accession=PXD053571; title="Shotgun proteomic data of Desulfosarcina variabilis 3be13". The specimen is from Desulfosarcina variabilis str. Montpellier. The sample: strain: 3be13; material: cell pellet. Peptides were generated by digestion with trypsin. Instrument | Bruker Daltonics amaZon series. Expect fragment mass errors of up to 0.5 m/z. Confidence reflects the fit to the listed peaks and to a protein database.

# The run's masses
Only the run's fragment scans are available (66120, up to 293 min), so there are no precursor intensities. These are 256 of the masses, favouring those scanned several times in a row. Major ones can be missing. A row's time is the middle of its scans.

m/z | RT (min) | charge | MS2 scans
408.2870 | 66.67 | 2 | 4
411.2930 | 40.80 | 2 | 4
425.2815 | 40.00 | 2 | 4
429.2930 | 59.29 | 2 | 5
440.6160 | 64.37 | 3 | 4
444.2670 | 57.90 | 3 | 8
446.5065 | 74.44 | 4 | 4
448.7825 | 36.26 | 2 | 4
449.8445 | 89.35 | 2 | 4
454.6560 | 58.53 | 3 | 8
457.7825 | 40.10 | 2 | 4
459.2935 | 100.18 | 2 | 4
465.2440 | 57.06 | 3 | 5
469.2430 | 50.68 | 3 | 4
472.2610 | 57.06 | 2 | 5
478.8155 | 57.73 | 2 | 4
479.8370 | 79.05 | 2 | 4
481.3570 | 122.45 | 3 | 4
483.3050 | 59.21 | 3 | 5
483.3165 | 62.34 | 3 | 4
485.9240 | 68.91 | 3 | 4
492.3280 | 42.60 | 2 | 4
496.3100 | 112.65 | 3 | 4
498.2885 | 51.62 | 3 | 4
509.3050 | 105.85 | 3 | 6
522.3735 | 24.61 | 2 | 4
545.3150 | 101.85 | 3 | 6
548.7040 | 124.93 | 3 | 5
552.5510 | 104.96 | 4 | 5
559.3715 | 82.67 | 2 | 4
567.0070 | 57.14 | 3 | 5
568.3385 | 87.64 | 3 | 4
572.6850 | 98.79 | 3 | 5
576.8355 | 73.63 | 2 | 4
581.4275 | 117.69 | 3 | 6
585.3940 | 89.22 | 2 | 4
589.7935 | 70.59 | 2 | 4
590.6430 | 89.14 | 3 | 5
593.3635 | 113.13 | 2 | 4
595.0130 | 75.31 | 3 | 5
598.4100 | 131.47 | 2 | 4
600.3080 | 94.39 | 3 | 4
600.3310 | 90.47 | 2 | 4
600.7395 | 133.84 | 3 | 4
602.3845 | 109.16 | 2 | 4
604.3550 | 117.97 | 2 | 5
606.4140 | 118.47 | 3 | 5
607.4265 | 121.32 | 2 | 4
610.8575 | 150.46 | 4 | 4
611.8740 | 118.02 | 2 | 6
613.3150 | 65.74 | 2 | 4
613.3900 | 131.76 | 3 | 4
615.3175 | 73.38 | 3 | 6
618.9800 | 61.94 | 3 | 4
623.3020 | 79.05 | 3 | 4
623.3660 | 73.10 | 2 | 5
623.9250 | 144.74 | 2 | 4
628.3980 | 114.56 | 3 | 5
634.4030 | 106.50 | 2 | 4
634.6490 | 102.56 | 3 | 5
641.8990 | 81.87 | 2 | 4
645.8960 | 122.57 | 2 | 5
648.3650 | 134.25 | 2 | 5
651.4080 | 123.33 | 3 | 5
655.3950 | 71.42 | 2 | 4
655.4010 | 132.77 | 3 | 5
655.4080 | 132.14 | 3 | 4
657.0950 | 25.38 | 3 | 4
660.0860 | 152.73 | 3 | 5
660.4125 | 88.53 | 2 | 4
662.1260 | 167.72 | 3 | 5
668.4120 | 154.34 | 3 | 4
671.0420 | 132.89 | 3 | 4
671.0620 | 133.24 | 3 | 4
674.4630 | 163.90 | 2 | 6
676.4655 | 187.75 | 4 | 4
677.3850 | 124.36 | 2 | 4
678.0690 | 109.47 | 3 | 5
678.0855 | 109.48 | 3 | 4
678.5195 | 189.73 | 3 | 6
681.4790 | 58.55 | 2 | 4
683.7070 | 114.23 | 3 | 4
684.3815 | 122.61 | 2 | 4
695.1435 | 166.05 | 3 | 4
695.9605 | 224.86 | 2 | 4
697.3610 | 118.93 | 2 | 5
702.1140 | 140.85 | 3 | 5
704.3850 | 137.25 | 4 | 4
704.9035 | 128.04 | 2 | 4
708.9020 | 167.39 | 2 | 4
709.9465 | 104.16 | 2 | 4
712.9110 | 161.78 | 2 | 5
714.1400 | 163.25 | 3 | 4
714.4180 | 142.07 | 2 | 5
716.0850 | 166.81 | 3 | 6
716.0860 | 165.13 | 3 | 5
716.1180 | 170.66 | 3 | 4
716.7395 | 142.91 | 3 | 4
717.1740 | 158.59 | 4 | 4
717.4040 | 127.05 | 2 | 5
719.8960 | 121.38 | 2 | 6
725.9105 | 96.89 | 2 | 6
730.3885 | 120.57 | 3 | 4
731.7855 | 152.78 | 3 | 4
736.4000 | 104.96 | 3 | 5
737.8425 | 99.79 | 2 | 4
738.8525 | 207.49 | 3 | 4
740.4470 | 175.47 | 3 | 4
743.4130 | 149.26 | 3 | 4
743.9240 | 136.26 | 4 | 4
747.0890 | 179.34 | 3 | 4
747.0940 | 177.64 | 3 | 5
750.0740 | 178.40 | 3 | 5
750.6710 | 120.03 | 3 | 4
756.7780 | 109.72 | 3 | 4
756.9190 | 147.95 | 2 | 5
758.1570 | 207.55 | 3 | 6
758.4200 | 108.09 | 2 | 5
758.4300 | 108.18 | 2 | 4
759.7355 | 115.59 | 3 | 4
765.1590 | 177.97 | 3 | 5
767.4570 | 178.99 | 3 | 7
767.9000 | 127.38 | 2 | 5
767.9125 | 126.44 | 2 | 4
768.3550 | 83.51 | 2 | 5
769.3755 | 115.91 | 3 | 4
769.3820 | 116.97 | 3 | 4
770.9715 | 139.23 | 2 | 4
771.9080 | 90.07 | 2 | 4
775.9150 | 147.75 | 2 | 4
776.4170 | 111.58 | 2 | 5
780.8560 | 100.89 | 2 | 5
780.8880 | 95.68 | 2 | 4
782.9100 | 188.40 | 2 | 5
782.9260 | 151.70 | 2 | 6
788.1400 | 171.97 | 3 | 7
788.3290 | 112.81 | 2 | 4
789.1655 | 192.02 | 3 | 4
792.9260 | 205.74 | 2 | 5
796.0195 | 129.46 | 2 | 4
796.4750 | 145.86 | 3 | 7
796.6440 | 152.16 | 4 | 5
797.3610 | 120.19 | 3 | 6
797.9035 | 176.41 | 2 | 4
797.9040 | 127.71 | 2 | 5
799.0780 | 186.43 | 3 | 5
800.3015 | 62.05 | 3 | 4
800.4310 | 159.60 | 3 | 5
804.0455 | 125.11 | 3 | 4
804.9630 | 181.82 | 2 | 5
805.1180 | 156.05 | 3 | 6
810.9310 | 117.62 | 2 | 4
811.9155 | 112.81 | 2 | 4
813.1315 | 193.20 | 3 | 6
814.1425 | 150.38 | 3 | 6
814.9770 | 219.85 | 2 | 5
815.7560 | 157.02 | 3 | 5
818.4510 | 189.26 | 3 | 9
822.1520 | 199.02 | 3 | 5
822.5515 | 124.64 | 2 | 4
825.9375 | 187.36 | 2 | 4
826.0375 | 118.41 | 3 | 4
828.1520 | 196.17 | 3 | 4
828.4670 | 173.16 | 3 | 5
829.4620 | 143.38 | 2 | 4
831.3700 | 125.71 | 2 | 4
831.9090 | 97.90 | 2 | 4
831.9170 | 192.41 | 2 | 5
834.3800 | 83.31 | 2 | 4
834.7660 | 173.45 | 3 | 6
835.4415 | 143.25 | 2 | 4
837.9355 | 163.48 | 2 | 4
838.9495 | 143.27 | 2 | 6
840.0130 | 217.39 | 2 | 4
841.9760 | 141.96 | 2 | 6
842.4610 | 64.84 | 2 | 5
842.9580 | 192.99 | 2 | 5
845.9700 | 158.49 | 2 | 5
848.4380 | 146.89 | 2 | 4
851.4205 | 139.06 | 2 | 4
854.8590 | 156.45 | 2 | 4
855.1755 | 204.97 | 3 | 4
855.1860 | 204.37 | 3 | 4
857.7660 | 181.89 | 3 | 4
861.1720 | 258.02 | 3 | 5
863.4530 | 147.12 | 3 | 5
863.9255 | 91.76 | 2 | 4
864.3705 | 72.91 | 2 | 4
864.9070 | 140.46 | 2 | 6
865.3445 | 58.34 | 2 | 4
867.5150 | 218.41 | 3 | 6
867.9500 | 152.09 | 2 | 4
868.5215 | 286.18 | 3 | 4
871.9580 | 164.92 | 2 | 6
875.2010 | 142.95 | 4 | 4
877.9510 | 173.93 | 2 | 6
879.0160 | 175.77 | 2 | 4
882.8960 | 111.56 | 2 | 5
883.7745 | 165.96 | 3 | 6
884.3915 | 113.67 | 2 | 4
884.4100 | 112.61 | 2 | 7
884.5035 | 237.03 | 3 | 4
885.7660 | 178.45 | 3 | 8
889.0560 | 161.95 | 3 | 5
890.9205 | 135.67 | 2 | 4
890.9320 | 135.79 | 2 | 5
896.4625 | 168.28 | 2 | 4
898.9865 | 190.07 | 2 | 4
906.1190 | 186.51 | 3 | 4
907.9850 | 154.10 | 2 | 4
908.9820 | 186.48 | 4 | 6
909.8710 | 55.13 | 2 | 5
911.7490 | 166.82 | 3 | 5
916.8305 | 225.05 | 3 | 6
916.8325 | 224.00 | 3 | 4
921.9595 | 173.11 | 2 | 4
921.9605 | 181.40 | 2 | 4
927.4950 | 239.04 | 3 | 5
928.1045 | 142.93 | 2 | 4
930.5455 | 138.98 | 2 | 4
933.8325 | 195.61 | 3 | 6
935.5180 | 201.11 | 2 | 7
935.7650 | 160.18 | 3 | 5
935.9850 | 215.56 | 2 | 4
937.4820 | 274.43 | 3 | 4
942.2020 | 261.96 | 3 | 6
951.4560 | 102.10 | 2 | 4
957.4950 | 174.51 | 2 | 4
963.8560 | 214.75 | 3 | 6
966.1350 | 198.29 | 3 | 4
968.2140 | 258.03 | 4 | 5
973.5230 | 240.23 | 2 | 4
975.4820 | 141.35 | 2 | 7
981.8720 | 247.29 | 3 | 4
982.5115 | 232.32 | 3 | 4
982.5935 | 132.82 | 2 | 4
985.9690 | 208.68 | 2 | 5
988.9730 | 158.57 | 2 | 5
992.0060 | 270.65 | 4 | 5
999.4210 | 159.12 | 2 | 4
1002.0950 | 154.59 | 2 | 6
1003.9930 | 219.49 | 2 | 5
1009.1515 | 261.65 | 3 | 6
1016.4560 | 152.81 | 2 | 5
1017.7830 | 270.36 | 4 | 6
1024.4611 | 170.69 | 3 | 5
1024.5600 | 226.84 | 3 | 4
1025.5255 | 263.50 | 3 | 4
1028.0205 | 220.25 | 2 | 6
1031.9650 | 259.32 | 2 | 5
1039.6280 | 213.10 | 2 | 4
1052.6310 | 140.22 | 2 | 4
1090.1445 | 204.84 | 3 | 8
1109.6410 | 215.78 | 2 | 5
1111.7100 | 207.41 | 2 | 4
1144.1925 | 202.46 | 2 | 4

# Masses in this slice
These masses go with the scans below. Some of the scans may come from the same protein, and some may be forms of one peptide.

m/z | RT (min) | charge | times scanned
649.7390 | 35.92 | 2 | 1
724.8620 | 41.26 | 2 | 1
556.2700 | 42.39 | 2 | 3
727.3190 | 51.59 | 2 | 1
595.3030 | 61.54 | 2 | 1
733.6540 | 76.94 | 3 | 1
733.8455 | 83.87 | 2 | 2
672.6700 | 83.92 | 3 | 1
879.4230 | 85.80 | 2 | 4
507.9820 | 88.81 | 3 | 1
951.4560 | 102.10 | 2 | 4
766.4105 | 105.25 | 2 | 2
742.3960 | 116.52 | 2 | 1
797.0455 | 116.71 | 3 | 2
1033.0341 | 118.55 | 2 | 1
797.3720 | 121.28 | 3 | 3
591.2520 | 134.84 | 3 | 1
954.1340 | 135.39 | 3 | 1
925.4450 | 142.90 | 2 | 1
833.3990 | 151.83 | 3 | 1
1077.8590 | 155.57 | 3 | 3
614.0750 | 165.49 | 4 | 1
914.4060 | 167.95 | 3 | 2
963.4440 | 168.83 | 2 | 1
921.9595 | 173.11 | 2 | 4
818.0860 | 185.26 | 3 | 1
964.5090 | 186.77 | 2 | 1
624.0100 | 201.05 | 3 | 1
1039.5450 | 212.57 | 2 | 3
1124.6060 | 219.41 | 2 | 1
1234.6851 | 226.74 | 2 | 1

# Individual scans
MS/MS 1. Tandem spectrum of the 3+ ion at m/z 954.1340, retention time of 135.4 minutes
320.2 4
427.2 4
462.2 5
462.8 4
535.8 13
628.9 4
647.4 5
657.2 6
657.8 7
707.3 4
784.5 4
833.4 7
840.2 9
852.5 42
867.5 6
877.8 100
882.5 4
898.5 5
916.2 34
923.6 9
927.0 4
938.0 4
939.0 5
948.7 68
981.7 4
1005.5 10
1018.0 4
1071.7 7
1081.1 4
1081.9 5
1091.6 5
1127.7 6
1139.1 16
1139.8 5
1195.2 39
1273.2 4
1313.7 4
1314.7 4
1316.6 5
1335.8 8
Fragment assignments: [(535.8, "y11++"), (628.9, "y13++"), (840.2, "y25+++"), (852.5, "y9+"), (867.5, "y18++"), (877.8, "y26+++"), (916.2, "y27+++"), (923.6, "y10+"), (1081.1, "y22++"), (1127.7, "b10+"), (1195.2, "y24++"), (1313.7, "y14+"), (1314.7, "y14+ isotope")]
Candidate sequences:
#1 DDIKIDQEAVASYVGGEFAPNGGAHSGR | 0.90
Protein: a variant or close relative of Sulfite reductase, dissimilatory-type subunit alpha (dsvA, A0A5K7ZTJ6, Desulfosarcina ovata)

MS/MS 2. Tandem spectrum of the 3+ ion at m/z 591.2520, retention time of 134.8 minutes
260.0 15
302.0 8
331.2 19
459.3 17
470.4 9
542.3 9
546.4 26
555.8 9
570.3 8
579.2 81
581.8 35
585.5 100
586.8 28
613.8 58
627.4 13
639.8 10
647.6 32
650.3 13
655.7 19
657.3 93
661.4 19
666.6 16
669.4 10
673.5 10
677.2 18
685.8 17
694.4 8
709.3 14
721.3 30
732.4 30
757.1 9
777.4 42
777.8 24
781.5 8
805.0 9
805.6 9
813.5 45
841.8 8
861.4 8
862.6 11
Fragment assignments: [(260.0, "y2+"), (331.2, "y3+"), (459.3, "y5+"), (546.4, "y6+"), (585.5, "parent-H2O+++"), (613.8, "b11++"), (657.3, "b12++"), (661.4, "y13++"), (685.8, "b13++"), (709.3, "b6+"), (721.3, "b14++"), (732.4, "y8+"), (757.1, "b15++"), (777.4, "y15++"), (813.5, "b16++"), (861.4, "y9+")]
Candidate sequences:
#1 SMTMEEAMEDASGAALK | 0.99
Protein: Heterodisulfide reductase subunit A (DSCO28_47910, A0A5K7ZVE9, Desulfosarcina ovata)

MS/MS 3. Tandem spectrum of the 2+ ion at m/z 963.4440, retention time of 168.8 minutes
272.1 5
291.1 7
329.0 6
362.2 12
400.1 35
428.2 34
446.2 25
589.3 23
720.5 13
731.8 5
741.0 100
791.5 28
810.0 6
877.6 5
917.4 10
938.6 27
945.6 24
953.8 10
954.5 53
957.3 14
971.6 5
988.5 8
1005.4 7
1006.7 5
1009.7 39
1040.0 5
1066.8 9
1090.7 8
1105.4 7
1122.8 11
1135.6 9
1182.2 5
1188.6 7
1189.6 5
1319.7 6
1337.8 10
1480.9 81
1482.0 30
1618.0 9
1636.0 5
Fragment assignments: [(272.1, "b2-H2O+"), (291.1, "y3+"), (329.0, "b3-H2O+"), (362.2, "y4+"), (428.2, "b4-H2O+"), (446.2, "b4+"), (589.3, "y6+"), (720.5, "y7+"), (741.0, "y14++"), (791.5, "y8+"), (810.0, "y16-H2O++"), (917.4, "b8+"), (938.6, "y9+"), (954.5, "parent-H2O++"), (988.5, "b9+"), (1009.7, "y10+"), (1122.8, "y11+"), (1135.6, "b10+"), (1188.6, "b11-H2O+"), (1189.6, "b11-H2O+ isotope"), (1319.7, "b12-H2O+"), (1337.8, "b12+"), (1480.9, "y14+"), (1482.0, "y14+ isotope"), (1618.0, "b15-H2O+"), (1636.0, "b15+")]
Candidate sequences:
#1 EC(+57.02)GVPTC(+57.02)LAFAMNLASGK | 0.99
Protein: Corrinoid/iron-sulfur protein large subunit (DSCO28_59720, A0A5K7ZZ20, Desulfosarcina ovata)

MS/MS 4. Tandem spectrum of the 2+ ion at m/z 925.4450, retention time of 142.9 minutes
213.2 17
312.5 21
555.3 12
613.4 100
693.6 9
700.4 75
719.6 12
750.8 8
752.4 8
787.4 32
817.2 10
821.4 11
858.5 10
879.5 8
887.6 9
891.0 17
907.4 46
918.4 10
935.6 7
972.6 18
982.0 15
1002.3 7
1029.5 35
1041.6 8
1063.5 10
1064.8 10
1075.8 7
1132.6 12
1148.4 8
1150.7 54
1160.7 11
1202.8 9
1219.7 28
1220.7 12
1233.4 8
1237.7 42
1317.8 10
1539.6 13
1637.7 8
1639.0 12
Fragment assignments: [(213.2, "y2+"), (312.5, "y3+"), (613.4, "y6+"), (700.4, "y7+"), (750.8, "y17++"), (787.4, "y8+"), (821.4, "b8+"), (858.5, "y9+"), (935.6, "b10+"), (972.6, "y11+"), (1029.5, "y12+"), (1063.5, "b12+"), (1132.6, "b13-H2O+"), (1150.7, "b13+"), (1160.7, "y13+"), (1219.7, "b14-H2O+"), (1220.7, "b14-H2O+ isotope"), (1237.7, "b14+"), (1637.7, "b18+")]
Candidate sequences:
#1 FTTLAGVMGGGASSPGFVGH | 0.99
Protein: CO-methylating acetyl-CoA synthase (DSCW_28530, A0A5K7Z165, Desulfosarcina widdelii)

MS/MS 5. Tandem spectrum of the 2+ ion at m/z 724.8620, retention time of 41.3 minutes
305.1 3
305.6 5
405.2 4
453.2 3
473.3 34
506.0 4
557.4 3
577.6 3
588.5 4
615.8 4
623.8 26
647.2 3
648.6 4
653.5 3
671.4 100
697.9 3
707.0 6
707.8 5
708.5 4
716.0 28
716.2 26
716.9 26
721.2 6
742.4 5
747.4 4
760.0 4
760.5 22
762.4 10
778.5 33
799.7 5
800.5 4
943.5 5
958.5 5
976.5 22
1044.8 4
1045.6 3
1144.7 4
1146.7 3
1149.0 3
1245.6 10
Fragment assignments: [(405.2, "b4+"), (473.3, "y5+"), (557.4, "y6-NH3+"), (588.5, "y12++"), (623.8, "y13++"), (653.5, "y7-H2O+"), (671.4, "y7+"), (716.0, "parent-H2O++"), (760.5, "b8-H2O+"), (778.5, "b8+"), (943.5, "y10+"), (958.5, "b10-H2O+"), (976.5, "b10+"), (1144.7, "b12+"), (1245.6, "b13+")]
Candidate sequences:
#1 TTAMTGSQPTPATGK | 0.99
Protein: Indolepyruvate oxidoreductase subunit IorA (iorA-2, A0A5K7ZC29, Desulfosarcina widdelii)

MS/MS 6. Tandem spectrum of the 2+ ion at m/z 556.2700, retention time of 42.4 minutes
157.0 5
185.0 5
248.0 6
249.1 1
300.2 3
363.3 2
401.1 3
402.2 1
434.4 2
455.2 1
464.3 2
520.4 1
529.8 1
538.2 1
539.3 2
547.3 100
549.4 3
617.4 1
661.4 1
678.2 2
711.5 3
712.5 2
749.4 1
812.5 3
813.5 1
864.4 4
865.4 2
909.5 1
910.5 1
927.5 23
Fragment assignments: [(185.0, "b2+"), (248.0, "y2+"), (300.2, "b3+"), (363.3, "y3+"), (401.1, "b4+"), (547.3, "parent-H2O++"), (678.2, "b6+"), (711.5, "y6+"), (749.4, "b7+"), (812.5, "y7+"), (813.5, "y7+ isotope"), (864.4, "b8+"), (865.4, "b8+ isotope"), (927.5, "y8+")]
Candidate sequences:
#1 ALDTYNADTK | 0.99
Protein: a variant or close relative of CO-methylating acetyl-CoA synthase (DSCW_28530, A0A5K7Z165, Desulfosarcina widdelii)

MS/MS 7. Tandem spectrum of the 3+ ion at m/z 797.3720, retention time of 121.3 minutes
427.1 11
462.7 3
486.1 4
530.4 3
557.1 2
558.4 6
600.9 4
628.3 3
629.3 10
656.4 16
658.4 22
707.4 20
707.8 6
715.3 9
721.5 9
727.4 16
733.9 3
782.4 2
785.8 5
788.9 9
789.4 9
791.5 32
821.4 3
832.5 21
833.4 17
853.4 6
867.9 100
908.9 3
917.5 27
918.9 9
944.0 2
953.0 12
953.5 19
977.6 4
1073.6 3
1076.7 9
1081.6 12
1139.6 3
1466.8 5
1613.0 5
Against scan 1, the neutral mass is about 470.29 Da lighter. Shared peaks include scan 1's y13++, y18++ and y22++. Moved by the same mass, divided by the ion's charge: that scan's y26+++ to 721.5 (y22+++ here).
Fragment assignments: [(427.1, "y9++"), (462.7, "y10++"), (600.9, "y12++"), (628.3, "a6+"), (629.3, "y13++"), (656.4, "b6+"), (707.4, "y15++"), (721.5, "y22+++"), (727.4, "b7+"), (733.9, "b14++"), (788.9, "y16++"), (791.5, "parent-H2O+++"), (832.5, "y17++"), (853.4, "y9+"), (867.9, "y18++"), (917.5, "y19++"), (944.0, "y20-H2O++"), (953.0, "y20++"), (977.6, "b9+"), (1076.7, "b10+"), (1081.6, "y22++"), (1466.8, "b14+")]
Candidate sequences:
#1 IDQEAVASYVGGEFAPN(+0.98)GGAHSGR | 0.85
Protein: a variant or close relative of Sulfite reductase, dissimilatory-type subunit alpha (dsvA, A0A5K7ZTJ6, Desulfosarcina ovata)

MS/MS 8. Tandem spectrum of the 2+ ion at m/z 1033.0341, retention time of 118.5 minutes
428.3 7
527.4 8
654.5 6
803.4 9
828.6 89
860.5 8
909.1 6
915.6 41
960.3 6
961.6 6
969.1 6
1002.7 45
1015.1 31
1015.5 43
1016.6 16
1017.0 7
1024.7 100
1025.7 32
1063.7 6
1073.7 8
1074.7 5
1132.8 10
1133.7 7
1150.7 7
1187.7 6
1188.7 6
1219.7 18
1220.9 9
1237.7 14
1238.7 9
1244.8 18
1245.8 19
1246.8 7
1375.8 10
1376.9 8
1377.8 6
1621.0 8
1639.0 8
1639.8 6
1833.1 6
Against scan 4, this peptide measures about 215.18 Da heavier. Shared peaks include that scan's b12+, b13+ and b14+. Shifted by that mass: scan 4's y2+ to 428.3 (y4+ here), y3+ to 527.4 (y5+ here), y6+ to 828.6 (y8+ here), y7+ to 915.6 (y9+ here), y8+ to 1002.7 (y10+ here).
Fragment assignments: [(428.3, "y4+"), (527.4, "y5+"), (803.4, "b8-H2O+"), (828.6, "y8+"), (860.5, "b9-H2O+"), (909.1, "y20++"), (915.6, "y9+"), (1002.7, "y10+"), (1063.7, "b12+"), (1073.7, "y11+"), (1074.7, "y11+ isotope"), (1132.8, "b13-H2O+"), (1150.7, "b13+"), (1187.7, "y13+"), (1219.7, "b14-H2O+"), (1220.9, "b14-H2O+ isotope"), (1237.7, "b14+"), (1238.7, "b14+ isotope"), (1244.8, "y14+"), (1375.8, "y15+"), (1376.9, "y15+ isotope")]
Candidate sequences:
#1 FTTLAGVMGGGASSPGFVGHSK | 0.99
Protein: CO-methylating acetyl-CoA synthase (DSCW_28530, A0A5K7Z165, Desulfosarcina widdelii)

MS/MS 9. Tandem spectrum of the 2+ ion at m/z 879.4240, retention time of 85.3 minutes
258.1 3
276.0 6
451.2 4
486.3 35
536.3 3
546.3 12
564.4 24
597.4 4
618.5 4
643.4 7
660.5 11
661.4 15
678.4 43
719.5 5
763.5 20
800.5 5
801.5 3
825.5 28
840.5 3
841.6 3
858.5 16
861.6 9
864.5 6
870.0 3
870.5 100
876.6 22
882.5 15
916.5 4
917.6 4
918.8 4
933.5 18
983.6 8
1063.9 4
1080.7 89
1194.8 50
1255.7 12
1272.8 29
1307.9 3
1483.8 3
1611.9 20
Fragment assignments: [(258.1, "y2-H2O+"), (451.2, "b4+"), (486.3, "y4+"), (536.3, "a5+"), (546.3, "b5-H2O+"), (564.4, "b5+"), (597.4, "y5-NH3+"), (660.5, "b6-H2O+"), (661.4, "b6-NH3+"), (678.4, "b6+"), (800.5, "y14++"), (825.5, "y7+"), (858.5, "b8-H2O+"), (864.5, "y8-H2O+"), (870.5, "parent-H2O++"), (876.6, "b8+"), (882.5, "y8+"), (916.5, "b9-NH3+"), (933.5, "b9+"), (983.6, "y9+"), (1080.7, "y10+"), (1194.8, "y11+"), (1255.7, "b12-NH3+"), (1272.8, "b12+"), (1307.9, "y12+"), (1611.9, "b15+")]
Candidate sequences:
#1 ASYEINPTGPNQPIEK | 0.99
Protein: CO-methylating acetyl-CoA synthase (DSCW_28530, A0A5K7Z165, Desulfosarcina widdelii)

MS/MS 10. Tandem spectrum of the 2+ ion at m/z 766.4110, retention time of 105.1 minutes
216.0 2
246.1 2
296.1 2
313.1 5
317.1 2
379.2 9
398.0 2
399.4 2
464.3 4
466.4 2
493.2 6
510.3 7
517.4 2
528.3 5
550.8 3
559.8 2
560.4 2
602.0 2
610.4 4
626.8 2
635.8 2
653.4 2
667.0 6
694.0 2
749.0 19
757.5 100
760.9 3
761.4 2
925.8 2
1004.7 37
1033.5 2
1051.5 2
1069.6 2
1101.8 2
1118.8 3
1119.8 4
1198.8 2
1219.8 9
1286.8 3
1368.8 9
Fragment assignments: [(313.1, "b3+"), (317.1, "y3+"), (464.3, "y4+"), (510.3, "b5-H2O+"), (528.3, "b5+"), (550.8, "y10-H2O++"), (559.8, "y10++"), (610.4, "y11++"), (667.0, "y12++"), (757.5, "parent-H2O++"), (1004.7, "y9+"), (1101.8, "y10-NH3+"), (1118.8, "y10+"), (1219.8, "y11+"), (1286.8, "b12+"), (1368.8, "b13-NH3+")]
Candidate sequences:
#1 QAITNPENTVFAVK | 0.99
Protein: Chaperone protein DnaK (dnaK_3, A0A5K7ZYZ3, Desulfosarcina ovata)

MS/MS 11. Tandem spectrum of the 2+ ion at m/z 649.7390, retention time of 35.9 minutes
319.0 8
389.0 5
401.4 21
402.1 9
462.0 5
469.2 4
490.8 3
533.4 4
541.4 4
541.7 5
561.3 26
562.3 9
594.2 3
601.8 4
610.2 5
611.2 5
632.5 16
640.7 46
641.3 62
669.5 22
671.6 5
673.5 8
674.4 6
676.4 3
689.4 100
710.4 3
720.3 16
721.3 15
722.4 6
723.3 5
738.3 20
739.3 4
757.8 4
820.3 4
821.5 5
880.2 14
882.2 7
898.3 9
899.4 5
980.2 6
Fragment assignments: [(401.4, "y3+"), (490.8, "y8++"), (541.4, "y9++"), (561.3, "y4+"), (562.3, "y4+ isotope"), (610.2, "b5+"), (632.5, "y5+"), (640.7, "parent-H2O++"), (689.4, "y6+"), (710.4, "a7+"), (720.3, "b7-H2O+"), (738.3, "b7+"), (739.3, "b7+ isotope"), (880.2, "b8-H2O+"), (898.3, "b8+"), (899.4, "b8+ isotope")]
Candidate sequences:
#1 C(+57.02)GTC(+57.02)MGAC(+57.02)PER | 0.99
Protein: Heterodisulfide reductase subunit A (DSCO28_47910, A0A5K7ZVE9, Desulfosarcina ovata)

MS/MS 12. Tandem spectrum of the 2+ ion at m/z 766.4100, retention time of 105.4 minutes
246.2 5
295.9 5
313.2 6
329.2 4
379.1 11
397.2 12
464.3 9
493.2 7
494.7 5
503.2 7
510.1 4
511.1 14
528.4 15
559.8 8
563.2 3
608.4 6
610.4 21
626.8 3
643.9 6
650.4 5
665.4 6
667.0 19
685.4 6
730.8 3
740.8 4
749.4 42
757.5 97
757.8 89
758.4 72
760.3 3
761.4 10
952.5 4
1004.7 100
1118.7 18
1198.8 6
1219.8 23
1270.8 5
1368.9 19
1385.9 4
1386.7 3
Same precursor as scan 10 and at about the same time. Recurring here: that scan's b5+, y4+, y9+, y10+, y10++, y11+, y11++ and y12++.
Fragment assignments: [(246.2, "y2+"), (313.2, "b3+"), (397.2, "b4-NH3+"), (464.3, "y4+"), (511.1, "b5-NH3+"), (528.4, "b5+"), (559.8, "y10++"), (563.2, "y5+"), (608.4, "b6-NH3+"), (610.4, "y11++"), (667.0, "y12++"), (757.5, "parent-H2O++"), (761.4, "y7-NH3+"), (952.5, "b9-NH3+"), (1004.7, "y9+"), (1118.7, "y10+"), (1198.8, "b11-NH3+"), (1219.8, "y11+"), (1368.9, "b13-NH3+")]
Candidate sequences:
#1 QAITNPENTVFAVK | 0.99
Protein: Chaperone protein DnaK (dnaK_3, A0A5K7ZYZ3, Desulfosarcina ovata)

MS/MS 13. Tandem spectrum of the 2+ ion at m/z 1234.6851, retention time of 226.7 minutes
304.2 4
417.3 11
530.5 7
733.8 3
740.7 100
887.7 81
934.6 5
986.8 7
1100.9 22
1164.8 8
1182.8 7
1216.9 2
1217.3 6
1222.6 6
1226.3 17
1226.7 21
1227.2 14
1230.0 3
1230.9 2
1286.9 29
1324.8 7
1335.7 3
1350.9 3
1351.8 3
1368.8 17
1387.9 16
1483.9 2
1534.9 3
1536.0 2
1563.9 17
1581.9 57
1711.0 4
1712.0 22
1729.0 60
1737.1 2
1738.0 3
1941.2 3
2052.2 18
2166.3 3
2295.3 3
Fragment assignments: [(304.2, "y2+"), (417.3, "y3+"), (530.5, "y4+"), (740.7, "y6+"), (887.7, "y7+"), (934.6, "b9+"), (986.8, "y8+"), (1100.9, "y9+"), (1164.8, "b11-H2O+"), (1182.8, "b11+"), (1230.0, "y10+"), (1230.9, "y10+ isotope"), (1286.9, "y11+"), (1350.9, "b13-H2O+"), (1351.8, "b13-NH3+"), (1368.8, "b13+"), (1387.9, "y12+"), (1534.9, "y13+"), (1536.0, "y13+ isotope"), (1563.9, "b15-H2O+"), (1581.9, "b15+"), (1711.0, "b16-H2O+"), (1712.0, "b16-NH3+"), (1729.0, "b16+"), (1737.1, "y15+"), (1738.0, "y15+ isotope"), (2052.2, "b19+")]
Candidate sequences:
#1 YGSIVVLSDFTGENVFPLLLER | 0.99
Protein: Corrinoid/iron-sulfur protein large subunit (DSCO28_59720, A0A5K7ZZ20, Desulfosarcina ovata)

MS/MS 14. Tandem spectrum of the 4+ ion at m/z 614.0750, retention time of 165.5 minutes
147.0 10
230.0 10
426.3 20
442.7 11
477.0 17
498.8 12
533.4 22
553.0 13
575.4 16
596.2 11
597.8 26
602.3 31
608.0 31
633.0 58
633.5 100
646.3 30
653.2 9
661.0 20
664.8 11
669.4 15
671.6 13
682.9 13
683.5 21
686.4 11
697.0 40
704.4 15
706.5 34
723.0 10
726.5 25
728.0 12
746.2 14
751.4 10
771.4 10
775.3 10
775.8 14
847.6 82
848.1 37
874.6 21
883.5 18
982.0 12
Fragment assignments: [(147.0, "y1+"), (575.4, "y5+"), (596.2, "b5+"), (646.3, "y6+"), (669.4, "a6+"), (771.4, "y8-NH3+"), (883.5, "y9-H2O+")]
Candidate sequences:
#1 TFYSPTLLAAQVGSDIAAADLEAK at M+1 | 0.65
#2 TFYSPTLLAAQ(+0.98)VGSDIAAADLEAK | 0.05
Deamidation and a 13C precursor both add about 1 Da.
Protein: Corrinoid/iron-sulfur protein large subunit (DSCO28_59720, A0A5K7ZZ20, Desulfosarcina ovata), if the peptide is right

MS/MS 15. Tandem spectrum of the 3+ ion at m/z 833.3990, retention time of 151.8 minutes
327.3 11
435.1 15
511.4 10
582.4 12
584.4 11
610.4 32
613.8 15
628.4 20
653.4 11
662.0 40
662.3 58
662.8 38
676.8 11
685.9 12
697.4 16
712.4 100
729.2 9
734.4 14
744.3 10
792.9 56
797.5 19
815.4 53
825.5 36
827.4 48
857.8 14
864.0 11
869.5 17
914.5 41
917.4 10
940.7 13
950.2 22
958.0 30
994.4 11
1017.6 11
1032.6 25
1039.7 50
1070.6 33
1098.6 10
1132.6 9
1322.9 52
Fragment assignments: [(327.3, "y5++"), (435.1, "y3+"), (582.4, "y4+"), (584.4, "b6+"), (653.4, "y5+"), (676.8, "b13-H2O++"), (685.9, "b13++"), (697.4, "b7+"), (734.4, "b14-H2O++"), (792.9, "b15++"), (815.4, "y13++"), (827.4, "parent-H2O+++"), (864.0, "b16-H2O++ or y14-H2O++"), (869.5, "b9+"), (914.5, "y7+"), (950.2, "b18-H2O++"), (958.0, "y16++"), (1032.6, "b19++"), (1070.6, "y19++")]
Candidate sequences:
#1 TKEPGALGDPLYQDVC(+57.02)TAFMER | 0.90
Protein: Pyruvate:ferredoxin oxidoreductase (poR, A0A5K7ZJK9, Desulfosarcina widdelii)

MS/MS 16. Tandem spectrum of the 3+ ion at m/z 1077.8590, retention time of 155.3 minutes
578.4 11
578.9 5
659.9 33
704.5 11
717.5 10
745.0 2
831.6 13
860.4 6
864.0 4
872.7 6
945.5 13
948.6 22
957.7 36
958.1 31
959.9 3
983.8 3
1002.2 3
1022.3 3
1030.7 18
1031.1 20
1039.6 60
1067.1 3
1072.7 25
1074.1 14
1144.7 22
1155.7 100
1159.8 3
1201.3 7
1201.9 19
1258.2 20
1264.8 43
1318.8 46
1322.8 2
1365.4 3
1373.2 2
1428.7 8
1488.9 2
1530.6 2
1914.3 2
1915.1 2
Fragment assignments: [(578.4, "y10++"), (659.9, "y11++"), (704.5, "b6+"), (717.5, "y6+"), (745.0, "y13++"), (831.6, "y7+"), (860.4, "y15++"), (872.7, "b15++"), (945.5, "y8+"), (948.6, "b17-H2O++"), (957.7, "b17++"), (1074.1, "y19++"), (1155.7, "y10+"), (1201.3, "b21++"), (1258.2, "b22++"), (1264.8, "y22++"), (1318.8, "y11+"), (1428.7, "b25++"), (1488.9, "y13+"), (1914.3, "b17+"), (1915.1, "b17+ isotope")]
Candidate sequences:
#1 LNIFTDPQRPMTVTEGIYPINNPDENSR | 0.90
Protein: Corrinoid/iron-sulfur protein large subunit (DSCO28_59720, A0A5K7ZZ20, Desulfosarcina ovata)

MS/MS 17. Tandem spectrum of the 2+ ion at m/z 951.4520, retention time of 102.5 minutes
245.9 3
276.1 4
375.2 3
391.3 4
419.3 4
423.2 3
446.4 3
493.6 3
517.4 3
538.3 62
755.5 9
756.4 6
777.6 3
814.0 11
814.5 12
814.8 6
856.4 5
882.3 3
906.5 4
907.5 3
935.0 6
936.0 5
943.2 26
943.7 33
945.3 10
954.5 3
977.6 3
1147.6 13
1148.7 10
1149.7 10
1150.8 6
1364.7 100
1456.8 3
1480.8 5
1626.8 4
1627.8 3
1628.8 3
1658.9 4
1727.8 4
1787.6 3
Fragment assignments: [(276.1, "b2+"), (423.2, "b3+"), (446.4, "y4+"), (517.4, "y5+"), (538.3, "b4+"), (755.5, "b6+"), (814.0, "y14++"), (1147.6, "y10+"), (1148.7, "y10+ isotope"), (1364.7, "y12+"), (1456.8, "b12+"), (1626.8, "y14+"), (1627.8, "y14+ isotope"), (1727.8, "b15+")]
Candidate sequences:
#1 FKFDGC(+57.02)PNC(+57.02)C(+57.02)VASIAR | 0.99
Protein: Sulfite reductase, dissimilatory-type subunit alpha (dsvA, A0A5K7ZTJ6, Desulfosarcina ovata)

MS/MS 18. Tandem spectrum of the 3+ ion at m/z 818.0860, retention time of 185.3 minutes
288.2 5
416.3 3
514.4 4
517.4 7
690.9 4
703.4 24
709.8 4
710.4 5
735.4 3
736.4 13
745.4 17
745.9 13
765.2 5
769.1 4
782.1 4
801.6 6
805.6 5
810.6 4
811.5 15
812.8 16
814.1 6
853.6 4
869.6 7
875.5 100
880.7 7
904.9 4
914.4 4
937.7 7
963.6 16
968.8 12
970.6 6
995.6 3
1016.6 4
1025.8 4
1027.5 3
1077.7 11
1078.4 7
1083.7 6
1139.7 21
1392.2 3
Fragment assignments: [(288.2, "y2+"), (514.4, "b4+"), (517.4, "y4+"), (703.4, "y5+"), (709.8, "b12++"), (736.4, "b13-H2O++"), (745.4, "b13++"), (801.6, "y14-H2O++"), (805.6, "a6+"), (875.5, "b15++"), (963.6, "y7+"), (968.8, "b16++"), (1027.5, "y17++"), (1139.7, "b19++")]
Candidate sequences:
#1 LWVDYRPLGAC(+57.02)SAFIWNDIR | 0.99
Protein: Serine/threonine protein kinase (prkA, A0A5K7Z8K1, Desulfosarcina widdelii)

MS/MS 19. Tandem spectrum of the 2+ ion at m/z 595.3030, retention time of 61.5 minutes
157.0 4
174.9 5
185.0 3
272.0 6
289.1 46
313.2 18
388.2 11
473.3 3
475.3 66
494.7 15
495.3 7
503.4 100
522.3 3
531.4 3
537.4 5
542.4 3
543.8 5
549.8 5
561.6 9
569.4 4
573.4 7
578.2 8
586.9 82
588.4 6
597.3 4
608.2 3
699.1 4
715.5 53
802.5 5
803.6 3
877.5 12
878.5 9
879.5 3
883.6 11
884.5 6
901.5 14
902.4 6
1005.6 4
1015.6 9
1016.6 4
Fragment assignments: [(185.0, "b2+"), (289.1, "y2+"), (313.2, "b3+"), (388.2, "y3+"), (473.3, "b4+"), (475.3, "y4+"), (494.7, "y8-H2O++"), (503.4, "y8++"), (569.4, "b5-NH3+"), (715.5, "b6+"), (802.5, "b7+"), (803.6, "b7+ isotope"), (877.5, "y7+"), (878.5, "y7+ isotope"), (883.6, "b8-H2O+"), (901.5, "b8+"), (902.4, "b8+ isotope"), (1005.6, "y8+"), (1015.6, "b9+"), (1016.6, "b9+ isotope")]
Candidate sequences:
#1 AIQC(+57.02)LESVNR | 0.90
Protein: a variant or close relative of Heterodisulfide reductase subunit A (DSCO28_47910, A0A5K7ZVE9, Desulfosarcina ovata)

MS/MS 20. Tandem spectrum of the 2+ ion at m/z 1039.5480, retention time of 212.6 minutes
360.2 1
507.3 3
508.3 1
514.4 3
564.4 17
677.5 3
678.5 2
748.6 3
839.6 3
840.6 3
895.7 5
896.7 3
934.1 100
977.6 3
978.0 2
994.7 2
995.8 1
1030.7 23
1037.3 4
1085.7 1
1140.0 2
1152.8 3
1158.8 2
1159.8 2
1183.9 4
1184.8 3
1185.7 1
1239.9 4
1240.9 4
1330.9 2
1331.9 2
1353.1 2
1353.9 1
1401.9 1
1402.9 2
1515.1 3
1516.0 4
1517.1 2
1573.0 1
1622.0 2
Fragment assignments: [(507.3, "y4+"), (514.4, "b5+"), (564.4, "y5+"), (677.5, "y6+"), (748.6, "y7+"), (839.6, "b8+"), (895.7, "y8+"), (896.7, "y8+ isotope"), (977.6, "y9-NH3+"), (994.7, "y9+"), (995.8, "y9+ isotope"), (1030.7, "parent-H2O++"), (1152.8, "y11+"), (1183.9, "b12+"), (1184.8, "b12+ isotope"), (1239.9, "y12+"), (1240.9, "y12+ isotope"), (1330.9, "b13+"), (1331.9, "b13+ isotope"), (1401.9, "b14+"), (1515.1, "b15+"), (1516.0, "b15+ isotope")]
Candidate sequences:
#1 IVPFGPDISSAVFALGFANR | 0.99
Protein: CO-methylating acetyl-CoA synthase (DSCW_28530, A0A5K7Z165, Desulfosarcina widdelii)

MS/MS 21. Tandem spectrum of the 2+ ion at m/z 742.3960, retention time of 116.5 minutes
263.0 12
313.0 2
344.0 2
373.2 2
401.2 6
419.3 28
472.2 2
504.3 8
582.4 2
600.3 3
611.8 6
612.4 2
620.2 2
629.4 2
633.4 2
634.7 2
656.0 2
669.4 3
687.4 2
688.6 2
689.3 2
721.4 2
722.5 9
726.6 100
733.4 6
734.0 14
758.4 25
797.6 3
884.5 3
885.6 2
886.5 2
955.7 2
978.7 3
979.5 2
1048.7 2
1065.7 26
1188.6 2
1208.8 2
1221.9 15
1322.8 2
Fragment assignments: [(263.0, "y2+"), (313.0, "b3+"), (401.2, "y3-H2O+"), (419.3, "y3+"), (582.4, "b6-H2O+"), (600.3, "b6+"), (612.4, "y5-NH3+"), (629.4, "y5+"), (669.4, "b7-H2O+"), (687.4, "b7+"), (726.6, "y6+"), (733.4, "parent-H2O++"), (758.4, "b8+"), (797.6, "y7+"), (884.5, "y8+"), (885.6, "y8+ isotope"), (955.7, "y9+"), (1065.7, "b11+"), (1221.9, "b12+")]
Candidate sequences:
#1 AQLSEASAPPIRPF | 0.99
Protein: Corrinoid/iron-sulfur protein large subunit (DSCO28_59720, A0A5K7ZZ20, Desulfosarcina ovata)

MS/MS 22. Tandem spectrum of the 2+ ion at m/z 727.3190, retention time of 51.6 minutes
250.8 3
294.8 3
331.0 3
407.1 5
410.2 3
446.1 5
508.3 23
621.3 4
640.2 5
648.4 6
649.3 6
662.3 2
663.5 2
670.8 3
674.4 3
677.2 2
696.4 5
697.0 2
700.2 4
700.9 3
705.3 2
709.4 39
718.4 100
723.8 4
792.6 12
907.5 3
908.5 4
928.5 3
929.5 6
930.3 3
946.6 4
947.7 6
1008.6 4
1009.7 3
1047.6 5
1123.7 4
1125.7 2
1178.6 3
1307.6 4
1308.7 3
Fragment assignments: [(407.1, "y3+"), (446.1, "b5+"), (508.3, "y4+"), (621.3, "y5+"), (648.4, "y12++"), (662.3, "b7+"), (718.4, "parent-H2O++"), (792.6, "y7+"), (907.5, "y8+"), (928.5, "b10-H2O+"), (929.5, "b10-NH3+"), (930.3, "b10-NH3+ isotope"), (946.6, "b10+"), (1008.6, "y9+"), (1009.7, "y9+ isotope"), (1047.6, "b11+"), (1123.7, "y10+"), (1178.6, "b12+"), (1307.6, "b13+"), (1308.7, "b13+ isotope")]
Candidate sequences:
#1 GTTADTDGNITMEK | 0.99
Protein: Acyl CoA:acetate/3-ketoacid CoA transferase (DSCO28_65180, A0A5K8A0B4, Desulfosarcina ovata)

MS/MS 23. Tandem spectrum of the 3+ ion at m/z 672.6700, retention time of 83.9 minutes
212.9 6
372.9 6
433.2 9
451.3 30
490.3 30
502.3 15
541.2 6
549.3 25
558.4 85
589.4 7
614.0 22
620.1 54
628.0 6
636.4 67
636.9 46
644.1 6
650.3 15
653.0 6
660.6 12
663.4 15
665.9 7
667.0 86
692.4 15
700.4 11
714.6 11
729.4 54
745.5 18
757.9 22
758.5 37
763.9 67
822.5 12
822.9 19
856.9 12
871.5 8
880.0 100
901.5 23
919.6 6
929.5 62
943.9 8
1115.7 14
Fragment assignments: [(433.2, "y4+"), (451.3, "b8++ or y9-H2O++"), (490.3, "y5+"), (502.3, "b5+"), (549.3, "b10++ or y11-H2O++"), (558.4, "y11++"), (589.4, "y6+"), (620.1, "y17+++"), (636.4, "y12++"), (644.1, "y18+++"), (650.3, "b12++"), (667.0, "parent-H2O+++"), (700.4, "y7-NH3+"), (714.6, "b13++"), (729.4, "y13++"), (745.5, "b7+"), (757.9, "y14++"), (763.9, "b14++"), (822.5, "y15++"), (856.9, "b16++"), (880.0, "y16++"), (901.5, "b8+"), (919.6, "y9+"), (929.5, "y17++"), (1115.7, "y11+")]
Candidate sequences:
#1 SAVDEGWRPVSDQVGQTGK | 0.99
Protein: Electron transfer flavoprotein subunit alpha (etfA_4, A0A5K7ZTK2, Desulfosarcina ovata)

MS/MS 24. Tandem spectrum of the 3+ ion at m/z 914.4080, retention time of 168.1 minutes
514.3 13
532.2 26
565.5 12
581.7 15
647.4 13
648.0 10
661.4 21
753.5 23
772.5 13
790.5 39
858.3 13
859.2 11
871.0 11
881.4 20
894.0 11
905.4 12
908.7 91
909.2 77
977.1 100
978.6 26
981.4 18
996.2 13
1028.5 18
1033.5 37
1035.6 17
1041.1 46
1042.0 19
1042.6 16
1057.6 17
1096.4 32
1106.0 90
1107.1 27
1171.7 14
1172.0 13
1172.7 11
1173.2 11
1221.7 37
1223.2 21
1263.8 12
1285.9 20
Fragment assignments: [(514.3, "b5-H2O+ or y14+++"), (532.2, "b5+"), (647.4, "y12++ or b6+"), (790.5, "b14++"), (894.0, "b16-H2O++"), (908.7, "parent-H2O+++"), (996.2, "b18++"), (1221.7, "y22++"), (1285.9, "y23++")]
Candidate sequences:
#1 VAETMDEPELSMDMKPADAFALAMK | 0.65
Protein: Rubrerythrin (DSCW_37930, A0A5K7Z3P6, Desulfosarcina widdelii), if the peptide is right

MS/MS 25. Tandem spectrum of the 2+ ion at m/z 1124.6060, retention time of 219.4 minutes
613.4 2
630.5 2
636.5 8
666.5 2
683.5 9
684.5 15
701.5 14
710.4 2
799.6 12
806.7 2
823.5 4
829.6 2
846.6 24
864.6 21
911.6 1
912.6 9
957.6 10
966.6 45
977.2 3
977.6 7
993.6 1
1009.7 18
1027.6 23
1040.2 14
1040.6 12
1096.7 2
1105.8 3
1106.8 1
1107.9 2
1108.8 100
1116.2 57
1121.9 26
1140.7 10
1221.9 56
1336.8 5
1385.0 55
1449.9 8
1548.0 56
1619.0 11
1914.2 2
Fragment assignments: [(613.4, "b6-NH3+"), (630.5, "b6+"), (636.5, "y6+"), (683.5, "b7-H2O+"), (684.5, "b7-NH3+"), (701.5, "b7+"), (799.6, "y7+"), (846.6, "b8-H2O+"), (864.6, "b8+"), (912.6, "y8+"), (1009.7, "b9-H2O+"), (1027.6, "b9+"), (1108.8, "y10+"), (1140.7, "b10+"), (1221.9, "y11+"), (1336.8, "b12+"), (1385.0, "y12+"), (1449.9, "b13+"), (1548.0, "y13+"), (1619.0, "y14+"), (1914.2, "b17+")]
Candidate sequences:
#1 IGFPNTAYYLPVIYSLTGMK | 0.90
Protein: CO-methylating acetyl-CoA synthase (DSCW_28530, A0A5K7Z165, Desulfosarcina widdelii)

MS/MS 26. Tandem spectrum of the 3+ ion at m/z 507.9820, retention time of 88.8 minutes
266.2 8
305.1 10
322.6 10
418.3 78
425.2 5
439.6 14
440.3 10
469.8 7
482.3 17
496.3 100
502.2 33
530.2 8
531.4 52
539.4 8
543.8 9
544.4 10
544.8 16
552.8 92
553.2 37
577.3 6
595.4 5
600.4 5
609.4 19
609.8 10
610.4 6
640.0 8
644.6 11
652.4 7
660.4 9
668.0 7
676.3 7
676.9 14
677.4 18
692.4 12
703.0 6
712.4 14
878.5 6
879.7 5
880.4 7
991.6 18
Fragment assignments: [(266.2, "y5++"), (418.3, "y4+"), (439.6, "b8++"), (469.8, "y13+++"), (496.3, "b9++"), (502.2, "parent-H2O+++"), (531.4, "y5+"), (539.4, "y10-H2O++"), (543.8, "b10-H2O++"), (552.8, "b10++"), (609.4, "a6+"), (644.6, "y6+"), (878.5, "b8+"), (991.6, "b9+")]
Candidate sequences:
#1 DPVDPLKLLIVTAK | 0.75
Protein: Restriction endonuclease type I HsdR second RecA-like helicase domain-containing protein (DSCW_00410, A0A5K7Z2B1, Desulfosarcina widdelii), if the peptide is right

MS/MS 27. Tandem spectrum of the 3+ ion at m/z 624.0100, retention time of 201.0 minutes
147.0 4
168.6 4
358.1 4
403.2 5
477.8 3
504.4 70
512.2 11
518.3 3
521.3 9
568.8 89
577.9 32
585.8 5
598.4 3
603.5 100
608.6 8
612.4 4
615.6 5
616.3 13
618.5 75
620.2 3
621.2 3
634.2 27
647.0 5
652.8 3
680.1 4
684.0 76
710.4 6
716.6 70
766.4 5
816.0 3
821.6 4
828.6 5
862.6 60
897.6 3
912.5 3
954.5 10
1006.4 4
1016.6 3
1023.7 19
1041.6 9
Fragment assignments: [(477.8, "b10++"), (504.4, "y4+"), (512.2, "b11-H2O++"), (521.3, "b11++"), (568.8, "b12-H2O++"), (577.9, "b12++"), (603.5, "y5+"), (634.2, "b13++"), (684.0, "b14++"), (716.6, "y6+"), (766.4, "b8+"), (862.6, "b17++"), (897.6, "b9+"), (954.5, "b10+"), (1041.6, "b11+")]
Candidate sequences:
#1 APILDGAQMGSLLVPFIK | 0.99
Protein: Sulfite reductase, dissimilatory-type subunit alpha (dsvA, A0A5K7ZTJ6, Desulfosarcina ovata)

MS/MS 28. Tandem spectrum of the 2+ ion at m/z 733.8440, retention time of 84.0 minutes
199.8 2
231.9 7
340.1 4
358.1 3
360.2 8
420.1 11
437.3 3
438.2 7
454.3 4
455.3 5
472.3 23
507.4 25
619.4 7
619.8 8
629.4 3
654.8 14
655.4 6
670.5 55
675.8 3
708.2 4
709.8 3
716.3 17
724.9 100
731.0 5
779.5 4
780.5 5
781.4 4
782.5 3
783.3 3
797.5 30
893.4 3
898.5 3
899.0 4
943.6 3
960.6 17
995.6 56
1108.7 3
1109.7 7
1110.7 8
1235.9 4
Fragment assignments: [(340.1, "b4-H2O+"), (360.2, "y3+"), (454.3, "b5-H2O+"), (455.3, "b5-NH3+"), (472.3, "b5+"), (507.4, "y4+"), (619.4, "y10++"), (654.8, "y11++"), (670.5, "y5+"), (724.9, "parent-H2O++"), (779.5, "b8-H2O+"), (780.5, "b8-NH3+"), (797.5, "b8+"), (898.5, "y7+"), (943.6, "b9-NH3+"), (960.6, "b9+"), (995.6, "y8+"), (1109.7, "y9+")]
Candidate sequences:
#1 GTAQNPDIYFQGR | 0.99
Protein: Pyruvate:ferredoxin oxidoreductase (poR, A0A5K7ZJK9, Desulfosarcina widdelii)

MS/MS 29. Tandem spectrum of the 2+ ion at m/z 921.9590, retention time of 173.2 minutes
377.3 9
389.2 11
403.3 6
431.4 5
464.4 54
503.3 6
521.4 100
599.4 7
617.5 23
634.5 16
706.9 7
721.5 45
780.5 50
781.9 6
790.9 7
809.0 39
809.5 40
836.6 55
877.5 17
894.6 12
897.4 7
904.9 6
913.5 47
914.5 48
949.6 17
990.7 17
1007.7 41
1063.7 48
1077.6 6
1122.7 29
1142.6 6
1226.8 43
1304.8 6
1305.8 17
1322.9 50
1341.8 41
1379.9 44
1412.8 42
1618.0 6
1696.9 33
Fragment assignments: [(377.3, "y3+"), (403.3, "a4+"), (431.4, "b4+"), (464.4, "y4+"), (503.3, "y5-H2O+"), (521.4, "y5+"), (599.4, "b6-H2O+"), (617.5, "b6+"), (634.5, "y6+"), (706.9, "y13++"), (721.5, "y7+"), (780.5, "b7+"), (809.0, "y15++"), (836.6, "y8+"), (877.5, "b8-NH3+"), (894.6, "b8+"), (949.6, "y9+"), (990.7, "b9-NH3+"), (1007.7, "b9+"), (1063.7, "y10+"), (1122.7, "b10+"), (1226.8, "y11+"), (1304.8, "b12-H2O+"), (1305.8, "b12-NH3+"), (1322.9, "b12+"), (1341.8, "y12+"), (1379.9, "b13+"), (1412.8, "y13+"), (1696.9, "b16+")]
Candidate sequences:
#1 IIGFADYNIDSIGSMVK | 0.99
Protein: Heterodisulfide reductase subunit A (DSCO28_47910, A0A5K7ZVE9, Desulfosarcina ovata)

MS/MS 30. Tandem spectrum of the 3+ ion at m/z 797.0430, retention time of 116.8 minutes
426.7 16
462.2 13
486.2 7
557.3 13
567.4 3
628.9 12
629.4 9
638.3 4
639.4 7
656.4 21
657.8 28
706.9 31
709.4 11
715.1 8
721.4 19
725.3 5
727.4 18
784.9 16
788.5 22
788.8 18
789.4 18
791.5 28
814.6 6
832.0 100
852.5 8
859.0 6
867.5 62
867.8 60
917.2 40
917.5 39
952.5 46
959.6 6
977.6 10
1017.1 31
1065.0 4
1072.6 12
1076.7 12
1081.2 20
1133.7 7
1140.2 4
Compared with scan 7, the neutral mass is about 0.99 Da lighter. Recurring here: scan 7's y13++, y15++, y16++, y18++, y19++, y20++, y22++ and y22+++.
Fragment assignments: [(426.7, "y9++"), (462.2, "y10++"), (486.2, "b4+"), (557.3, "b5+"), (628.9, "y13++"), (638.3, "b6-H2O+"), (639.4, "b6-NH3+"), (656.4, "b6+"), (706.9, "y15++"), (709.4, "b7-H2O+"), (721.4, "y22+++"), (727.4, "b7+"), (788.5, "y16++"), (791.5, "parent-H2O+++"), (814.6, "b8+"), (832.0, "y17++"), (852.5, "y9+"), (867.5, "y18++"), (917.2, "y19++"), (952.5, "y20++"), (959.6, "b9-H2O+"), (977.6, "b9+"), (1017.1, "y21++"), (1076.7, "b10+"), (1081.2, "y22++"), (1133.7, "b11+")]
Candidate sequences:
#1 IDQEAVASYVGGEFAPNGGAHSGR | 0.99
Protein: a variant or close relative of Sulfite reductase, dissimilatory-type subunit alpha (dsvA, A0A5K7ZTJ6, Desulfosarcina ovata)

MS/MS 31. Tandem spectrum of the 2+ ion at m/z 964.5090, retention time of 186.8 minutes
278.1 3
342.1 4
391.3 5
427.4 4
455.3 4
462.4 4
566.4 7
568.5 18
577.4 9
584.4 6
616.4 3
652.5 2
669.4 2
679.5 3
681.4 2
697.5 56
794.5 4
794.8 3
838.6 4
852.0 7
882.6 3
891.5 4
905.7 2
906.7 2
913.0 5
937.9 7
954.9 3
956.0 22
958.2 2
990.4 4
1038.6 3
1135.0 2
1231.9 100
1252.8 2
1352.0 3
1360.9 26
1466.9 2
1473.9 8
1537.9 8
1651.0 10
Fragment assignments: [(278.1, "y2+"), (342.1, "b3+"), (391.3, "y3+"), (427.4, "a4+"), (455.3, "b4+"), (462.4, "y4+"), (568.5, "b5+"), (577.4, "y5+"), (616.4, "y11++"), (669.4, "a6+"), (679.5, "b6-H2O+"), (697.5, "b6+"), (794.5, "b7+"), (905.7, "y8+"), (1231.9, "y11+"), (1252.8, "b11+"), (1352.0, "b12+"), (1360.9, "y12+"), (1466.9, "b13+"), (1473.9, "y13+"), (1537.9, "b14+"), (1651.0, "b15+")]
Candidate sequences:
#1 LLDILEPTQQTVDALMK | 0.99
Protein: Small ribosomal subunit protein uS10 (rpsJ, A0A5K7Z8V8, Desulfosarcina widdelii)

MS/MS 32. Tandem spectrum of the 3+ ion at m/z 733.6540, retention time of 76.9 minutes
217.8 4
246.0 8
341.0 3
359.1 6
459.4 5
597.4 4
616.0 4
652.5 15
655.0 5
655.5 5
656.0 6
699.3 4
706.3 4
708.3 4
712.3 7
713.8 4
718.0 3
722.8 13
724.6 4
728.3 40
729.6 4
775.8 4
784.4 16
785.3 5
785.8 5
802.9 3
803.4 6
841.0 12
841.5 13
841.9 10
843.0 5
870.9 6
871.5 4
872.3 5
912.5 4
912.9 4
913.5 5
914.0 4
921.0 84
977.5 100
Fragment assignments: [(246.0, "b2+"), (359.1, "b3+"), (459.4, "y4+"), (655.0, "y11++"), (712.3, "y12++"), (784.4, "y14++"), (841.0, "y15++"), (870.9, "b15++"), (921.0, "y16++"), (977.5, "y17++")]
Candidate sequences:
#1 NMLC(+57.02)LSGDHQQFGDHPQSK | 0.90
Protein: Methylenetetrahydrofolate reductase (DSCO28_32230, A0A5K7ZPP3, Desulfosarcina ovata)

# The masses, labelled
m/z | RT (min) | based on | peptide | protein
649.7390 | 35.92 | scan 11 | C(+57.02)GTC(+57.02)MGAC(+57.02)PER | Heterodisulfide reductase subunit A (A0A5K7ZVE9)
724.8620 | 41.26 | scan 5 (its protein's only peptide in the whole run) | TTAMTGSQPTPATGK | iorA-2 (rests on one peptide)
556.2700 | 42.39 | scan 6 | ALDTYNADTK | a variant or close relative of CO-methylating acetyl-CoA synthase (A0A5K7Z165)
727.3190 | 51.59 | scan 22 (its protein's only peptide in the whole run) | GTTADTDGNITMEK | Acyl CoA:acetate/3-ketoacid CoA transferase (A0A5K8A0B4) (rests on one peptide)
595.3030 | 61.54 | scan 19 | AIQC(+57.02)LESVNR | a variant or close relative of Heterodisulfide reductase subunit A (A0A5K7ZVE9)
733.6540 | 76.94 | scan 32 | NMLC(+57.02)LSGDHQQFGDHPQSK | Methylenetetrahydrofolate reductase (A0A5K7ZPP3)
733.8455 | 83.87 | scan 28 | GTAQNPDIYFQGR | poR
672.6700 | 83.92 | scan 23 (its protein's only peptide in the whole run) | SAVDEGWRPVSDQVGQTGK | Electron transfer flavoprotein subunit alpha (A0A5K7ZTK2) (rests on one peptide)
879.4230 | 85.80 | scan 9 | ASYEINPTGPNQPIEK | CO-methylating acetyl-CoA synthase (A0A5K7Z165)
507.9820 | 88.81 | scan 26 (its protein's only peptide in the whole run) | DPVDPLKLLIVTAK (uncertain) | Restriction endonuclease type I HsdR second RecA-like helicase domain-containing protein (A0A5K7Z2B1), if the peptide is right (rests on one peptide)
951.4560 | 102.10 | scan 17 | FKFDGC(+57.02)PNC(+57.02)C(+57.02)VASIAR | dsvA
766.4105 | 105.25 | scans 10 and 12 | QAITNPENTVFAVK | Chaperone protein DnaK (A0A5K7ZYZ3)
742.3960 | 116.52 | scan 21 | AQLSEASAPPIRPF | Corrinoid/iron-sulfur protein large subunit (A0A5K7ZZ20)
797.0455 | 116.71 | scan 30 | IDQEAVASYVGGEFAPNGGAHSGR | a variant or close relative of dsvA
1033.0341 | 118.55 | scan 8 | FTTLAGVMGGGASSPGFVGHSK | CO-methylating acetyl-CoA synthase (A0A5K7Z165)
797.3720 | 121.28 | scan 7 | IDQEAVASYVGGEFAPN(+0.98)GGAHSGR | a variant or close relative of dsvA
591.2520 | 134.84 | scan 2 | SMTMEEAMEDASGAALK | Heterodisulfide reductase subunit A (A0A5K7ZVE9)
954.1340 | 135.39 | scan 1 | DDIKIDQEAVASYVGGEFAPNGGAHSGR | a variant or close relative of dsvA
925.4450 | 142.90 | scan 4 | FTTLAGVMGGGASSPGFVGH | CO-methylating acetyl-CoA synthase (A0A5K7Z165)
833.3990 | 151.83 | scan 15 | TKEPGALGDPLYQDVC(+57.02)TAFMER | poR
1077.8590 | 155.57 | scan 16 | LNIFTDPQRPMTVTEGIYPINNPDENSR | Corrinoid/iron-sulfur protein large subunit (A0A5K7ZZ20)
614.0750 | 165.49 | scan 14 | TFYSPTLLAAQVGSDIAAADLEAK at M+1 (uncertain) | Corrinoid/iron-sulfur protein large subunit (A0A5K7ZZ20), if the peptide is right
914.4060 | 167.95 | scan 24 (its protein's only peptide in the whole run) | VAETMDEPELSMDMKPADAFALAMK (uncertain) | Rubrerythrin (A0A5K7Z3P6), if the peptide is right (rests on one peptide)
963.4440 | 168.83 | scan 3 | EC(+57.02)GVPTC(+57.02)LAFAMNLASGK | Corrinoid/iron-sulfur protein large subunit (A0A5K7ZZ20)
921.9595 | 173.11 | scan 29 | IIGFADYNIDSIGSMVK | Heterodisulfide reductase subunit A (A0A5K7ZVE9)
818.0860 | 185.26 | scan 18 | LWVDYRPLGAC(+57.02)SAFIWNDIR | prkA
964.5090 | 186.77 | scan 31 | LLDILEPTQQTVDALMK | rpsJ
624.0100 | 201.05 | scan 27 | APILDGAQMGSLLVPFIK | dsvA
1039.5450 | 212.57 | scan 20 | IVPFGPDISSAVFALGFANR | CO-methylating acetyl-CoA synthase (A0A5K7Z165)
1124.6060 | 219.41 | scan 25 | IGFPNTAYYLPVIYSLTGMK | CO-methylating acetyl-CoA synthase (A0A5K7Z165)
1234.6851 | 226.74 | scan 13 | YGSIVVLSDFTGENVFPLLLER | Corrinoid/iron-sulfur protein large subunit (A0A5K7ZZ20)

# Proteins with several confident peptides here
- Scans 1, 7, 17, 27 and 30: 4 peptides of Sulfite reductase, dissimilatory-type subunit alpha (dsvA, A0A5K7ZTJ6, Desulfosarcina ovata) or of its close relatives.
- Scans 2, 11, 19 and 29: 4 peptides of Heterodisulfide reductase subunit A (DSCO28_47910, A0A5K7ZVE9, Desulfosarcina ovata) or of its close relatives.
- Scans 3, 13, 16 and 21: 4 peptides of Corrinoid/iron-sulfur protein large subunit (DSCO28_59720, A0A5K7ZZ20, Desulfosarcina ovata). These scans cover residues 19-36, 51-64 and 289-338 of its 445 residues. Scan 14 may belong here too.
- Scans 4, 6, 8, 9, 20 and 25: 6 peptides of CO-methylating acetyl-CoA synthase (DSCW_28530, A0A5K7Z165, Desulfosarcina widdelii) or of its close relatives.
- Scans 15 and 28: 2 peptides of Pyruvate:ferredoxin oxidoreductase (poR, A0A5K7ZJK9, Desulfosarcina widdelii). These scans cover residues 217-229 and 330-351 of its 1213 residues.